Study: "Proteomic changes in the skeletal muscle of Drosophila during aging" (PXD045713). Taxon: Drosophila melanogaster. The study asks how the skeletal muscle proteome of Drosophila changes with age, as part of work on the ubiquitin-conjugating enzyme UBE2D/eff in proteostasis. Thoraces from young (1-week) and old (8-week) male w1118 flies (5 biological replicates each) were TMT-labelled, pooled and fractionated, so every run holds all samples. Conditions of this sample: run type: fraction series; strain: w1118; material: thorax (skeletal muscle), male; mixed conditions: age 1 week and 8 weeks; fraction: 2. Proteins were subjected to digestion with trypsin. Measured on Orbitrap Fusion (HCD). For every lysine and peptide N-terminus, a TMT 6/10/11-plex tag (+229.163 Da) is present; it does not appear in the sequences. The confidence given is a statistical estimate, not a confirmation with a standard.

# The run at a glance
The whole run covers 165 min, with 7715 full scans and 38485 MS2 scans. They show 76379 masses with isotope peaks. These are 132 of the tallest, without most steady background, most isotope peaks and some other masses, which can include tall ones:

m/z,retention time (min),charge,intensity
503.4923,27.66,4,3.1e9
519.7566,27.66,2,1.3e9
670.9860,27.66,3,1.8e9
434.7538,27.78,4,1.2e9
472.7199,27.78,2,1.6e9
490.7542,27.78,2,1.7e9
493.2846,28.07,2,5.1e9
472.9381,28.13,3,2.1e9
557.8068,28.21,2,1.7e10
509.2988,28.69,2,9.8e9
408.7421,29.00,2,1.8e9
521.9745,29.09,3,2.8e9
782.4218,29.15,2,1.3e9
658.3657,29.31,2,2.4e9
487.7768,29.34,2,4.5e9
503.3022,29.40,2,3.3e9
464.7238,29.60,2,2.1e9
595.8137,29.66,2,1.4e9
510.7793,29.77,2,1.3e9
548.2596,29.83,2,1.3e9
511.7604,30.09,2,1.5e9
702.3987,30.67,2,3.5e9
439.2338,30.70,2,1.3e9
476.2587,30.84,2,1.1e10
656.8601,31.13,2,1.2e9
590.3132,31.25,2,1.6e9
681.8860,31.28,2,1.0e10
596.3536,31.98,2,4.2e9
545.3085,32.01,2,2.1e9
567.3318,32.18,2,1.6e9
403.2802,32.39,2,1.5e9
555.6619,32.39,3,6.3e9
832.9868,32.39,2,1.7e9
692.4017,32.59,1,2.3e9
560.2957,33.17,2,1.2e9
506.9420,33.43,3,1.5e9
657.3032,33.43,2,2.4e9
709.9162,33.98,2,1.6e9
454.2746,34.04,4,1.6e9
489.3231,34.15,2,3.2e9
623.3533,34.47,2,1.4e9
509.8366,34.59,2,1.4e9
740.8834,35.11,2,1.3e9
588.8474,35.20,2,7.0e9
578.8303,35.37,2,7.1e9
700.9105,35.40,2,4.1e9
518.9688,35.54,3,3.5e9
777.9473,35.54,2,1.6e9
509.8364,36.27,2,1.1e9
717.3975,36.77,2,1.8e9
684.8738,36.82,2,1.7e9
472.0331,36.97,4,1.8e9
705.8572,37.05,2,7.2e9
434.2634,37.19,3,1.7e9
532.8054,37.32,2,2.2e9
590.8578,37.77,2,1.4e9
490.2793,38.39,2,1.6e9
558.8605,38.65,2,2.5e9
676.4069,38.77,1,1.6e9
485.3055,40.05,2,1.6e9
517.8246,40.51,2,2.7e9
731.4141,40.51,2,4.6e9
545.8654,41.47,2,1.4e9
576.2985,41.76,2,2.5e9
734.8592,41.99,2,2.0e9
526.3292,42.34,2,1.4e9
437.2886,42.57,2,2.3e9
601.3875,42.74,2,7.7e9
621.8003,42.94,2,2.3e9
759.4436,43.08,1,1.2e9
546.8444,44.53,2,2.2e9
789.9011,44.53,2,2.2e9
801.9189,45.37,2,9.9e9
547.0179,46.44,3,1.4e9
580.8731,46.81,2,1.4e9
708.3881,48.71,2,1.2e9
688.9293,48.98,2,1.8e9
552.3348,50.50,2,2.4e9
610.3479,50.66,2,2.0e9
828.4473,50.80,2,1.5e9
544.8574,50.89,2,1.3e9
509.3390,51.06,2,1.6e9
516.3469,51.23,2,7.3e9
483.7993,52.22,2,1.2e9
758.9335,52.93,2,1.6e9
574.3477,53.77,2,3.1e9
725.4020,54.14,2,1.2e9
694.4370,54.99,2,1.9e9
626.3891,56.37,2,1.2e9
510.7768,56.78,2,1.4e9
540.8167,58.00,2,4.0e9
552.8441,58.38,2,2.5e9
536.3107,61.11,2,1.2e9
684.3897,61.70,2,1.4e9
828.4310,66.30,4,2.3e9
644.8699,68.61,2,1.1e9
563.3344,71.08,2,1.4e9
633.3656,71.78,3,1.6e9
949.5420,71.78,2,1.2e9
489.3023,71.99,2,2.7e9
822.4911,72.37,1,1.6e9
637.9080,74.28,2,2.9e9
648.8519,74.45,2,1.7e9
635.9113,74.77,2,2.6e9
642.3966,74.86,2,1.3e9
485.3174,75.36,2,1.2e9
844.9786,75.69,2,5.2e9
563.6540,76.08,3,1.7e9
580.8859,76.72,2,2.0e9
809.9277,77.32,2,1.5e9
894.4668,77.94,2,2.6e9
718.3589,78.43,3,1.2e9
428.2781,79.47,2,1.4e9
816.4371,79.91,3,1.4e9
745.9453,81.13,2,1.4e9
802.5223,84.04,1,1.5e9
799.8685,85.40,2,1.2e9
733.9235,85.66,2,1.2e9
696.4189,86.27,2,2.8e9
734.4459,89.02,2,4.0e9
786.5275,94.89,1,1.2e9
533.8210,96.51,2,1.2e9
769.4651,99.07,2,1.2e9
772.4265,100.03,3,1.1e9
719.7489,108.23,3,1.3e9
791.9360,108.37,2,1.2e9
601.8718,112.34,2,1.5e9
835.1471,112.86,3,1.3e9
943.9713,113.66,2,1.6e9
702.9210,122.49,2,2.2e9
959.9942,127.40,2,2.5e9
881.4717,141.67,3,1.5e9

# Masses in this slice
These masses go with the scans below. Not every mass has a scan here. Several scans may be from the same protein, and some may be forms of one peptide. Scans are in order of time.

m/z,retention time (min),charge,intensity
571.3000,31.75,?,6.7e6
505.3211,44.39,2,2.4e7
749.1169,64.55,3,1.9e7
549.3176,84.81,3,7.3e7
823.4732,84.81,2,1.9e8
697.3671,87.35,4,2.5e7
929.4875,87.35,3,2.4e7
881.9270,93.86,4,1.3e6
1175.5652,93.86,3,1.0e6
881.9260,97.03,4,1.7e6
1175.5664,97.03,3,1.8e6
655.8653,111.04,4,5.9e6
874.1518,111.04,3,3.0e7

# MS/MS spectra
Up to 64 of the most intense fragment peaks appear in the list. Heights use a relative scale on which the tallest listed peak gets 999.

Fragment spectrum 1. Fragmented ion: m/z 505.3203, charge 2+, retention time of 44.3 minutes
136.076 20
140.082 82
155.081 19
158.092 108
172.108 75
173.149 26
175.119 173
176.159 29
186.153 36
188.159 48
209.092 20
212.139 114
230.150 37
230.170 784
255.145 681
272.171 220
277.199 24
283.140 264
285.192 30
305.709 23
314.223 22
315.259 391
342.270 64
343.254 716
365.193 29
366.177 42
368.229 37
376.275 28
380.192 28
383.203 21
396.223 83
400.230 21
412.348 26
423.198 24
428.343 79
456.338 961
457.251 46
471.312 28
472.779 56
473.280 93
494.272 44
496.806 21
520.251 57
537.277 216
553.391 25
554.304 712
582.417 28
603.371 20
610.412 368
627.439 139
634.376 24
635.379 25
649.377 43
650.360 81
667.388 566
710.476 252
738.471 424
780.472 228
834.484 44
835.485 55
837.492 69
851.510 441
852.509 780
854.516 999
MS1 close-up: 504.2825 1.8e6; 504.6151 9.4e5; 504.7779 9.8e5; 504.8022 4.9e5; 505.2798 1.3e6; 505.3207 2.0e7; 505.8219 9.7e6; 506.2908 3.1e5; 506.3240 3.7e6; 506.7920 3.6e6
Match: ILPGQPR, probability 99%
Peak assignments:
- 155.081: PG internal
- 158.092: y1-NH3
- 175.119: y1
- 230.170: whole tag
- 255.145: y2-NH3
- 272.171: y2
- 283.140: PGQ internal
- 315.259: a1
- 343.254: b1
- 380.192: PGQP internal
- 383.203: y3-NH3
- 396.223: LPGQ internal
- 400.230: y3
- 428.343: a2
- 456.338: b2
- 457.251: y4
- 496.806: parent-NH3++
- 537.277: y5-NH3
- 553.391: b3
- 554.304: y5
- 582.417: a4
- 610.412: b4
- 650.360: y6-NH3
- 667.388: y6
- 710.476: a5
- 738.471: b5

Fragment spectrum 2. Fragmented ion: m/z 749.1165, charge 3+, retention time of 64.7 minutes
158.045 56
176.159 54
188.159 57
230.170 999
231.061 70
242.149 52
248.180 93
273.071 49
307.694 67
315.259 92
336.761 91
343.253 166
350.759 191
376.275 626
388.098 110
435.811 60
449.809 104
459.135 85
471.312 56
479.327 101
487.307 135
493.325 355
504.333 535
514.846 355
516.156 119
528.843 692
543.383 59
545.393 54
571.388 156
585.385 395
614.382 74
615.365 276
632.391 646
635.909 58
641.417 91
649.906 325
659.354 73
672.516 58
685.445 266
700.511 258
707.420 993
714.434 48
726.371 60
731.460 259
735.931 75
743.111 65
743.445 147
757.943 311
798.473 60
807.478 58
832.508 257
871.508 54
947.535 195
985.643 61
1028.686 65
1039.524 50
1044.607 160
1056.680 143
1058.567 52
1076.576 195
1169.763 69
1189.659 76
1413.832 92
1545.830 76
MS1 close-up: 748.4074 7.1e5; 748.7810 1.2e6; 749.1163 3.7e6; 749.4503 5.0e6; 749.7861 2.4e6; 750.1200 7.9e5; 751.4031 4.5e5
Match: LKPTSAIEDTVQQK, probability 99%
Peak assignments:
- 230.170: whole tag
- 315.259: a1
- 343.253: b1
- 350.759: b2++
- 376.275: y1
- 449.809: b4++
- 487.307: y2-NH3
- 493.325: b5++
- 504.333: y2
- 528.843: b6++
- 585.385: b7++
- 614.382: y3-H2O
- 615.365: y3-NH3
- 632.391: y3
- 649.906: b8++
- 672.516: a2
- 700.511: b2
- 707.420: b9++
- 714.434: y4-NH3
- 731.460: y4
- 743.111: parent-H2O+++
- 743.445: parent-NH3+++
- 757.943: b10++
- 798.473: b11-H2O++
- 807.478: b11++
- 832.508: y5
- 871.508: b12++
- 947.535: y6
- 985.643: b5
- 1028.686: a6
- 1056.680: b6
- 1058.567: y7-H2O
- 1076.576: y7
- 1169.763: b7
- 1189.659: y8
- 1413.832: b9
- 1545.830: y12

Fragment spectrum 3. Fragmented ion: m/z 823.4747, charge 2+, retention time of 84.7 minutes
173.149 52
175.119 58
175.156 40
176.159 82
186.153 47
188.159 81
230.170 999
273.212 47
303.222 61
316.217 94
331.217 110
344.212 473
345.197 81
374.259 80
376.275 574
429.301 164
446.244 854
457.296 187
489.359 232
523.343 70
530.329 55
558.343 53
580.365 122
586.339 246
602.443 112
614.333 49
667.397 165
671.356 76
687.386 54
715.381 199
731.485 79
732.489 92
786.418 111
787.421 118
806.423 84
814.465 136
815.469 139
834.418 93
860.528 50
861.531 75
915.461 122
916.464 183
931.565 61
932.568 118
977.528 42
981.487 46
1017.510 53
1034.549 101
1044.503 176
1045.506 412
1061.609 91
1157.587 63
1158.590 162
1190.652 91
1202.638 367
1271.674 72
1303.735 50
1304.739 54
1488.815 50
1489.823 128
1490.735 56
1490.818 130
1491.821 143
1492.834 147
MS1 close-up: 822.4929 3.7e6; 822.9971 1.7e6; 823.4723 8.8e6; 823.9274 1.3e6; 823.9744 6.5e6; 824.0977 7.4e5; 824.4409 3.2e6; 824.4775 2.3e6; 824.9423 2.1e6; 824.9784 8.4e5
Match: NIEEAEEILK, probability 99%
Peak assignments:
- 230.170: whole tag
- 316.217: a1
- 344.212: b1
- 376.275: y1
- 429.301: a2
- 457.296: b2
- 489.359: y2
- 558.343: a3
- 586.339: b3
- 602.443: y3
- 687.386: a4
- 715.381: b4
- 731.485: y4
- 786.418: b5
- 814.465: parent-H2O++
- 860.528: y5
- 915.461: b6
- 931.565: y6
- 1044.503: b7
- 1157.587: b8

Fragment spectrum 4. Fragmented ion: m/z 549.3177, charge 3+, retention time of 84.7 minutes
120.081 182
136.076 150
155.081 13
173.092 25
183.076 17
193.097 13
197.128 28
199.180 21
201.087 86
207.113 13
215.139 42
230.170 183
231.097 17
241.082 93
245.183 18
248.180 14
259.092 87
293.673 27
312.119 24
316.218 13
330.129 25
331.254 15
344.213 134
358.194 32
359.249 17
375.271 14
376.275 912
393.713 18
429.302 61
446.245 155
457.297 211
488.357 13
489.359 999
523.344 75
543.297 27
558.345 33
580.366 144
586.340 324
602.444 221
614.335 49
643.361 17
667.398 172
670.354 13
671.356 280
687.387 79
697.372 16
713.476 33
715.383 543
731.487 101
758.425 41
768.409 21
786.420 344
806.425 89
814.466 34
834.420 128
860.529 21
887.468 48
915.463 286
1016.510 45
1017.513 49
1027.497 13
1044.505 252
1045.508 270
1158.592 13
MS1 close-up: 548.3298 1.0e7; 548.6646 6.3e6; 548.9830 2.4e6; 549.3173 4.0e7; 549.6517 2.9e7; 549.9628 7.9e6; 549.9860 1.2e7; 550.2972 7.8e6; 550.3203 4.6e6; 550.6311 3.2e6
The same neutral mass as scan 3, in a different charge state and at about the same time. Shared peaks include scan 3's b5, b6, b7, y1, y2, y3, y4 and y5.
Match: NIEEAEEILK, probability 99%
Peak assignments:
- 173.092: EA-CO internal
- 183.076: EA-H2O internal
- 201.087: EA internal
- 230.170: whole tag
- 231.097: EE-CO internal
- 241.082: EE-H2O internal
- 245.183: y2++
- 259.092: EE internal
- 312.119: EEA-H2O internal
- 316.218: a1
- 330.129: EEA internal
- 344.213: b1
- 359.249: y1-NH3
- 376.275: y1
- 429.302: a2
- 457.297: b2
- 489.359: y2
- 558.345: a3
- 586.340: b3
- 602.444: y3
- 643.361: y9-NH3++
- 687.387: a4
- 697.372: b4-H2O
- 713.476: y4-H2O
- 715.383: b4
- 731.487: y4
- 758.425: a5
- 768.409: b5-H2O
- 786.420: b5
- 860.529: y5
- 887.468: a6
- 915.463: b6
- 1016.510: a7
- 1017.513: a7 isotope
- 1044.505: b7
- 1045.508: b7 isotope

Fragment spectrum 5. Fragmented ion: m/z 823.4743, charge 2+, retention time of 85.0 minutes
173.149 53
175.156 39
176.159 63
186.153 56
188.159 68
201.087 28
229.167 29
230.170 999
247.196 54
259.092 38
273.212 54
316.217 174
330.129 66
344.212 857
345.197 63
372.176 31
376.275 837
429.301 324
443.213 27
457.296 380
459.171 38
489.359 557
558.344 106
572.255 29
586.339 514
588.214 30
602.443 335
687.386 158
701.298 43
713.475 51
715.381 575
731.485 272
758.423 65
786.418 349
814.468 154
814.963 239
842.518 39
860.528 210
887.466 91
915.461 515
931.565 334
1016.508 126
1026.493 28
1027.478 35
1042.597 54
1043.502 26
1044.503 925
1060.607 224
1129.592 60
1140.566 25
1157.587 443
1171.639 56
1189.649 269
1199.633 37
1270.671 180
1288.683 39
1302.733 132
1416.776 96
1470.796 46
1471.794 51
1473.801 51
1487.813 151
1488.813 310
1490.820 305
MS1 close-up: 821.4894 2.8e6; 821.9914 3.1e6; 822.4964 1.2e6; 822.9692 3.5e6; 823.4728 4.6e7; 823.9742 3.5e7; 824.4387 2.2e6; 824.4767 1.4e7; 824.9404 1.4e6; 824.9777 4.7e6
The same precursor as scan 3 and at about the same time. Shared peaks include scan 3's b7, b8, y1, y2, y3, y4, y5 and y6.
Match: NIEEAEEILK, probability 99%
Peak assignments:
- 201.087: EA internal
- 230.170: whole tag
- 259.092: EE internal
- 316.217: a1
- 330.129: EEA internal
- 344.212: b1
- 372.176: IEE internal
- 376.275: y1
- 429.301: a2
- 443.213: IEEA internal
- 457.296: b2
- 459.171: EEAE internal
- 489.359: y2
- 558.344: a3
- 586.339: b3
- 602.443: y3
- 687.386: a4
- 713.475: y4-H2O
- 715.381: b4
- 731.485: y4
- 758.423: a5
- 786.418: b5
- 814.468: parent-H2O++
- 814.963: parent-NH3++
- 842.518: y5-H2O
- 860.528: y5
- 887.466: a6
- 915.461: b6
- 931.565: y6
- 1016.508: a7
- 1026.493: b7-H2O
- 1027.478: b7-NH3
- 1042.597: y7-H2O
- 1044.503: b7
- 1060.607: y7
- 1129.592: a8
- 1140.566: b8-NH3
- 1157.587: b8
- 1171.639: y8-H2O
- 1189.649: y8
- 1270.671: b9
- 1302.733: y9

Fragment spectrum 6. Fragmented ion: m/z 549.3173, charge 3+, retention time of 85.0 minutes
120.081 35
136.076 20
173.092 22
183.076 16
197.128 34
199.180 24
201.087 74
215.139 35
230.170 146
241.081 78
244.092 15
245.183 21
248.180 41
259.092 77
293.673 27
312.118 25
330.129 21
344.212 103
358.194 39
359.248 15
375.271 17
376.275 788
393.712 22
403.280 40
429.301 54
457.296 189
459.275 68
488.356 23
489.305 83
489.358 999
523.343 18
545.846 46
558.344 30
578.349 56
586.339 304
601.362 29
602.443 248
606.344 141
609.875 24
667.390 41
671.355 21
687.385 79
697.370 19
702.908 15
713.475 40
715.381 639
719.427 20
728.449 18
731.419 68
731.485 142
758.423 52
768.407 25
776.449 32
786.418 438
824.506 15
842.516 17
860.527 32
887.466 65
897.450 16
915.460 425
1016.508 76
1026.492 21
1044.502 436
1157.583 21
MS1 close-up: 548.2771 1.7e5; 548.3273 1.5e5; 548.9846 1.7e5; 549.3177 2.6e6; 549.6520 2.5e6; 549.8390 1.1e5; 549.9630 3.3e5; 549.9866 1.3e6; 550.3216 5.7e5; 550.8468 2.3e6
The same precursor as scan 4 and at about the same time. Recurring here: that scan's b6, b7, y1, y2, y2++, y3, y4 and y5.
Match: NIEEAEEILK, probability 99%
Peak assignments:
- 173.092: EA-CO internal
- 183.076: EA-H2O internal
- 201.087: EA internal
- 230.170: whole tag
- 241.081: EE-H2O internal
- 245.183: y2++
- 259.092: EE internal
- 312.118: EEA-H2O internal
- 330.129: EEA internal
- 344.212: b1
- 359.248: y1-NH3
- 376.275: y1
- 429.301: a2
- 457.296: b2
- 489.358: y2
- 558.344: a3
- 586.339: b3
- 602.443: y3
- 687.385: a4
- 697.370: b4-H2O
- 713.475: y4-H2O
- 715.381: b4
- 731.485: y4
- 758.423: a5
- 768.407: b5-H2O
- 786.418: b5
- 842.516: y5-H2O
- 860.527: y5
- 887.466: a6
- 897.450: b6-H2O
- 915.460: b6
- 1016.508: a7
- 1026.492: b7-H2O
- 1044.502: b7
- 1157.583: b8

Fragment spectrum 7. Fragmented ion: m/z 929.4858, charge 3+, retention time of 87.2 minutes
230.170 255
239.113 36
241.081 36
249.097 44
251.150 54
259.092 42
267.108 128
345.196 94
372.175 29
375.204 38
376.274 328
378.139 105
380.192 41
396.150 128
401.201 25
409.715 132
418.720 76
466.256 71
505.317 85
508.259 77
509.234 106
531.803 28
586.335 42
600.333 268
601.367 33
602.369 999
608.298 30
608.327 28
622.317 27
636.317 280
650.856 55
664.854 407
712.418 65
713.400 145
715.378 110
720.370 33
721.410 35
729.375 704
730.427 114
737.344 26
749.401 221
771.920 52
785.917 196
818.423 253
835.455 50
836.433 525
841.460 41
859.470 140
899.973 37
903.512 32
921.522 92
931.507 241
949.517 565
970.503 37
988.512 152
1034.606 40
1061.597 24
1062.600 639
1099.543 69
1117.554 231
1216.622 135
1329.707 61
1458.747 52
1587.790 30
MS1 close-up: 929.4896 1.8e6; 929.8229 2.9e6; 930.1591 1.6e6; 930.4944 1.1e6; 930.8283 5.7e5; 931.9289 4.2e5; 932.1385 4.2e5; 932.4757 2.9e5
Match: DYQISIIHEELVEEEQPEK, probability 99%
Peak assignments:
- 230.170: whole tag
- 239.113: HE-CO internal
- 241.081: EE-H2O internal
- 249.097: HE-H2O internal
- 251.150: IH internal
- 259.092: EE internal
- 267.108: HE internal
- 345.196: b1
- 372.175: EEL internal
- 376.274: y1
- 378.139: HEE-H2O internal
- 380.192: IHE internal
- 396.150: HEE internal
- 505.317: y2
- 508.259: b2
- 509.234: IHEE internal
- 600.333: b8++
- 602.369: y3
- 608.327: a3
- 636.317: b3
- 664.854: b9++
- 712.418: y4-H2O
- 713.400: y4-NH3
- 720.370: b10-H2O++
- 721.410: a4
- 729.375: b10++
- 730.427: y4
- 749.401: b4
- 785.917: b11++
- 818.423: b5-H2O
- 835.455: b12++
- 836.433: b5
- 841.460: y5-H2O
- 859.470: y5
- 899.973: b13++
- 921.522: a6
- 931.507: b6-H2O
- 949.517: b6
- 970.503: y6-H2O
- 988.512: y6
- 1034.606: a7
- 1062.600: b7
- 1099.543: y7-H2O
- 1117.554: y7
- 1216.622: y8
- 1329.707: y9
- 1458.747: y10
- 1587.790: y11

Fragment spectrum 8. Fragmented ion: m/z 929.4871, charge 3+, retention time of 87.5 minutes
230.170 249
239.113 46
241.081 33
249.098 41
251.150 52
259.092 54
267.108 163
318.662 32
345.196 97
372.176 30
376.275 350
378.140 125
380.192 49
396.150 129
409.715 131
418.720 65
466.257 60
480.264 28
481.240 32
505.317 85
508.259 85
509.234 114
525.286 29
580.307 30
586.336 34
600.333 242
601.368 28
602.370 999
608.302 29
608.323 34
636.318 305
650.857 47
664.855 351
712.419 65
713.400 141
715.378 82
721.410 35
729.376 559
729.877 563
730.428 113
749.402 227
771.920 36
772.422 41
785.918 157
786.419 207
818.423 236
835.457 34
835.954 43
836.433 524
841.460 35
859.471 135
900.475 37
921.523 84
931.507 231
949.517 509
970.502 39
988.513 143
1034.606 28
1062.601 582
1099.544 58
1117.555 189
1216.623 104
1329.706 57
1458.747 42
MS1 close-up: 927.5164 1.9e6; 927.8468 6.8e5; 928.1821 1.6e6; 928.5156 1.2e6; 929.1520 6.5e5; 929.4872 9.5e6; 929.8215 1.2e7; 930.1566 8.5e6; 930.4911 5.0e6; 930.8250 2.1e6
Same precursor as scan 7 and at about the same time. Recurring here: that scan's y3, y4, y5, y6, y7, y8, y9 and y10.
Match: DYQISIIHEELVEEEQPEK, probability 99%
Peak assignments:
- 230.170: whole tag
- 239.113: HE-CO internal
- 241.081: EE-H2O internal
- 249.098: HE-H2O internal
- 251.150: IH internal
- 259.092: EE internal
- 267.108: HE internal
- 345.196: b1
- 372.176: EEL internal
- 376.275: y1
- 378.140: HEE-H2O internal
- 380.192: IHE internal
- 396.150: HEE internal
- 480.264: a2
- 505.317: y2
- 508.259: b2
- 509.234: IHEE internal
- 600.333: b8++
- 602.370: y3
- 608.323: a3
- 636.318: b3
- 664.855: b9++
- 712.419: y4-H2O
- 713.400: y4-NH3
- 721.410: a4
- 729.376: b10++
- 729.877: y10++
- 730.428: y4
- 749.402: b4
- 785.918: b11++
- 786.419: b11++ isotope
- 818.423: b5-H2O
- 835.457: b12++
- 835.954: b12++ isotope
- 836.433: b5
- 841.460: y5-H2O
- 859.471: y5
- 921.523: a6
- 931.507: b6-H2O
- 949.517: b6
- 970.502: y6-H2O
- 988.513: y6
- 1034.606: a7
- 1062.601: b7
- 1099.544: y7-H2O
- 1117.555: y7
- 1216.623: y8
- 1329.706: y9
- 1458.747: y10

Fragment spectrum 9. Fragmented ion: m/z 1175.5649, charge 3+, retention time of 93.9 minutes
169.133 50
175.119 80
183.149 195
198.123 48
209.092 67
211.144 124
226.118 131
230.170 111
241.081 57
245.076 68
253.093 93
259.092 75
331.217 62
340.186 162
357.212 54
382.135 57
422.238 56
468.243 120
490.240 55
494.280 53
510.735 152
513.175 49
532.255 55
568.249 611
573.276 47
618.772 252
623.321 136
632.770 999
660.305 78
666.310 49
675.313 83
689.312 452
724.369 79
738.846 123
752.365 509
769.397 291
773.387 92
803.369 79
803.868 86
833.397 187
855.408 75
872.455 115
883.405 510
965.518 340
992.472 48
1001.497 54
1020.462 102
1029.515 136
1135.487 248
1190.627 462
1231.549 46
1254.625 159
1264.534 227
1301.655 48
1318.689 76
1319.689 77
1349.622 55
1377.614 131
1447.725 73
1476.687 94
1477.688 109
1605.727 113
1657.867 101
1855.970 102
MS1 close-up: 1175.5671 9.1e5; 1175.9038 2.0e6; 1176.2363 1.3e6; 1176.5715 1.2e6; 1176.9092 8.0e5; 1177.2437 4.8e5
Match: TYEEMHDELVEPTPIEQPQPVPVM(+15.99)WER, probability 99%
Peak assignments:
- 175.119: y1
- 183.149: PI-CO internal
- 198.123: QP-CO internal
- 211.144: PI internal
- 226.118: QP internal
- 230.170: whole tag
- 241.081: EE-H2O internal
- 245.076: DE internal
- 253.093: HD internal
- 259.092: EE internal
- 331.217: b1
- 340.186: PIE internal
- 382.135: HDE internal
- 422.238: PQPV internal
- 468.243: PIEQ internal
- 490.240: y3
- 494.280: b2
- 510.735: b6++
- 513.175: EMHD internal
- 568.249: b7++
- 573.276: y4-CH4SO
- 623.321: b3
- 632.770: b8++
- 689.312: b9++
- 724.369: a4
- 738.846: b10++
- 752.365: b4
- 769.397: y6-CH4SO
- 803.369: b11++
- 803.868: b11++ isotope
- 833.397: y6
- 855.408: a5
- 883.405: b5
- 965.518: y8-CH4SO
- 992.472: a6
- 1020.462: b6
- 1029.515: y8
- 1135.487: b7
- 1190.627: y10-CH4SO
- 1254.625: y10
- 1264.534: b8
- 1318.689: y11-CH4SO
- 1319.689: y11-CH4SO isotope
- 1349.622: a9
- 1377.614: b9
- 1447.725: y12-CH4SO
- 1476.687: b10
- 1477.688: b10 isotope
- 1605.727: b11
- 1657.867: y14-CH4SO
- 1855.970: y16-CH4SO

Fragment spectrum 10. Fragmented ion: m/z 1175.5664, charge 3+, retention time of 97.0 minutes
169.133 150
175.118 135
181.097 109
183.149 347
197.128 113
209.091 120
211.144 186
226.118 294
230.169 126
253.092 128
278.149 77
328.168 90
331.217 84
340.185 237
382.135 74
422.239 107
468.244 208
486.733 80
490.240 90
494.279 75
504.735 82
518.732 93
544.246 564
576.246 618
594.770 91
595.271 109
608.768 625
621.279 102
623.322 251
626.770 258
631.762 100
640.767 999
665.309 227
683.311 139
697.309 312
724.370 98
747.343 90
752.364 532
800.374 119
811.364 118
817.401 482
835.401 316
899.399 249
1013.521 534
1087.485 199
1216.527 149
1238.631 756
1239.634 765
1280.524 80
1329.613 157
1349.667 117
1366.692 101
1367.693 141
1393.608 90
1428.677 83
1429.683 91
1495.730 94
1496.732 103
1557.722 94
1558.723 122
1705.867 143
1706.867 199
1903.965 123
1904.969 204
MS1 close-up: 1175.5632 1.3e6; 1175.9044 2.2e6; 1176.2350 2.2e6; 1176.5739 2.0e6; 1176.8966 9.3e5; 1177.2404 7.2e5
Same precursor as scan 9, but 3 min later. A modification may sit on another residue here, which would move the fragments between the two sites. The peaks in common include scan 9's b1, b2, b3, b4, y1 and y3.
Match: TYEEM(+15.99)HDELVEPTPIEQPQPVPVMWER, probability 99%
Peak assignments:
- 169.133: PV-CO internal
- 175.118: y1
- 183.149: PI-CO internal
- 197.128: PV internal
- 211.144: PI internal
- 226.118: QP internal
- 230.169: whole tag
- 253.092: HD internal
- 328.168: PVM internal
- 331.217: b1
- 340.185: PIE internal
- 382.135: HDE internal
- 422.239: PQPV internal
- 468.244: PIEQ internal
- 490.240: y3
- 494.279: b2
- 518.732: b6++
- 576.246: b7++
- 621.279: y4
- 623.322: b3
- 631.762: b8-H2O++
- 640.767: b8++
- 697.309: b9++
- 724.370: a4
- 752.364: b4
- 800.374: y6-NH3
- 811.364: b11++
- 817.401: y6
- 835.401: b5-CH4SO
- 899.399: b5
- 1013.521: y8
- 1087.485: b7-CH4SO
- 1216.527: b8-CH4SO
- 1238.631: y10
- 1239.634: y10 isotope
- 1280.524: b8
- 1329.613: b9-CH4SO
- 1349.667: y11-NH3
- 1366.692: y11
- 1367.693: y11 isotope
- 1393.608: b9
- 1428.677: b10-CH4SO
- 1429.683: b10-CH4SO isotope
- 1495.730: y12
- 1496.732: y12 isotope
- 1557.722: b11-CH4SO
- 1558.723: b11-CH4SO isotope
- 1705.867: y14
- 1706.867: y14 isotope
- 1903.965: y16
- 1904.969: y16 isotope

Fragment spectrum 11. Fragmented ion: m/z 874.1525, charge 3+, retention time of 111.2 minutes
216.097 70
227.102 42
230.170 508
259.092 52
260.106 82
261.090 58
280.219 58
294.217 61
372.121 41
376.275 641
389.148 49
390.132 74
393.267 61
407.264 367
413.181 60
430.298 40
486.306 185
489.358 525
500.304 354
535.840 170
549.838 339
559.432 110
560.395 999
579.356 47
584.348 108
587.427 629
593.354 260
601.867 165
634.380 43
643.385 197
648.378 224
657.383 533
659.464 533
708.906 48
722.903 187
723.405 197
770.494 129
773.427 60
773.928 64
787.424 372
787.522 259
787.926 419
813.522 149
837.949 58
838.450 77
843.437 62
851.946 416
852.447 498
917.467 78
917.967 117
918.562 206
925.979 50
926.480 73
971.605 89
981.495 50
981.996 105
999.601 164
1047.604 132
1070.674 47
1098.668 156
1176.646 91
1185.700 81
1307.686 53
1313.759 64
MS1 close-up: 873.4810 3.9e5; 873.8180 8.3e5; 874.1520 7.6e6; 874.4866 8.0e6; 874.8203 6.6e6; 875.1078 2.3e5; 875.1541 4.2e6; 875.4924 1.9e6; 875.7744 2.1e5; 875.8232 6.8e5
Match: KPEWVSQMEEMQVALK, probability 99%
Peak assignments:
- 216.097: SQ internal
- 227.102: PE internal
- 230.170: whole tag
- 259.092: EE internal
- 260.106: QM internal
- 261.090: ME internal
- 294.217: b1++
- 372.121: MEE-H2O internal
- 376.275: y1
- 389.148: QME internal
- 390.132: MEE internal
- 407.264: b3++
- 413.181: PEW internal
- 489.358: y2
- 500.304: b4++
- 549.838: b5++
- 559.432: a1
- 560.395: y3
- 584.348: b6-H2O++
- 587.427: b1
- 593.354: b6++
- 648.378: b7-H2O++
- 657.383: b7++
- 659.464: y4
- 722.903: b8++
- 723.405: b8++ isotope
- 770.494: y5-NH3
- 787.424: b9++
- 787.522: y5
- 787.926: b9++ isotope
- 813.522: b3
- 843.437: b10-NH3++
- 851.946: b10++
- 852.447: b10++ isotope
- 917.467: b11++
- 917.967: b11++ isotope
- 918.562: y6
- 971.605: a4
- 981.495: b12++
- 981.996: b12++ isotope
- 999.601: b4
- 1047.604: y7
- 1070.674: a5
- 1098.668: b5
- 1176.646: y8
- 1185.700: b6
- 1307.686: y9
- 1313.759: b7

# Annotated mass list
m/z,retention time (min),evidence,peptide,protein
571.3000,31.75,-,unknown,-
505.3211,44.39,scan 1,ILPGQPR,sls
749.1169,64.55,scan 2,LKPTSAIEDTVQQK,sls
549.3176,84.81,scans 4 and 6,NIEEAEEILK,sls
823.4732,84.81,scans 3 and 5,NIEEAEEILK,sls
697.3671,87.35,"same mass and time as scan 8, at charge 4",DYQISIIHEELVEEEQPEK,sls
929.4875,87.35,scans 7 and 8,DYQISIIHEELVEEEQPEK,sls
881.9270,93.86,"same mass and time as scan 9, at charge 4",TYEEMHDELVEPTPIEQPQPVPVM(+15.99)WER,sls
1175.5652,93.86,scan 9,TYEEMHDELVEPTPIEQPQPVPVM(+15.99)WER,sls
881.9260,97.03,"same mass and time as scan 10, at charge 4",TYEEM(+15.99)HDELVEPTPIEQPQPVPVMWER,sls
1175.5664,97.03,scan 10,TYEEM(+15.99)HDELVEPTPIEQPQPVPVMWER,sls
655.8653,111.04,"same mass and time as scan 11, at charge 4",KPEWVSQMEEMQVALK,sls
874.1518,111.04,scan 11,KPEWVSQMEEMQVALK,sls

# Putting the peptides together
- Scans 1, 2, 3, 4, 5, 6, 7, 8, 9, 10 and 11: 6 peptides of Titin (sls, Q9I7U4). These scans cover residues 5312-5338, 7168-7183, 7850-7863, 12167-12173, 14725-14743 and 14922-14931 of its 18141 residues.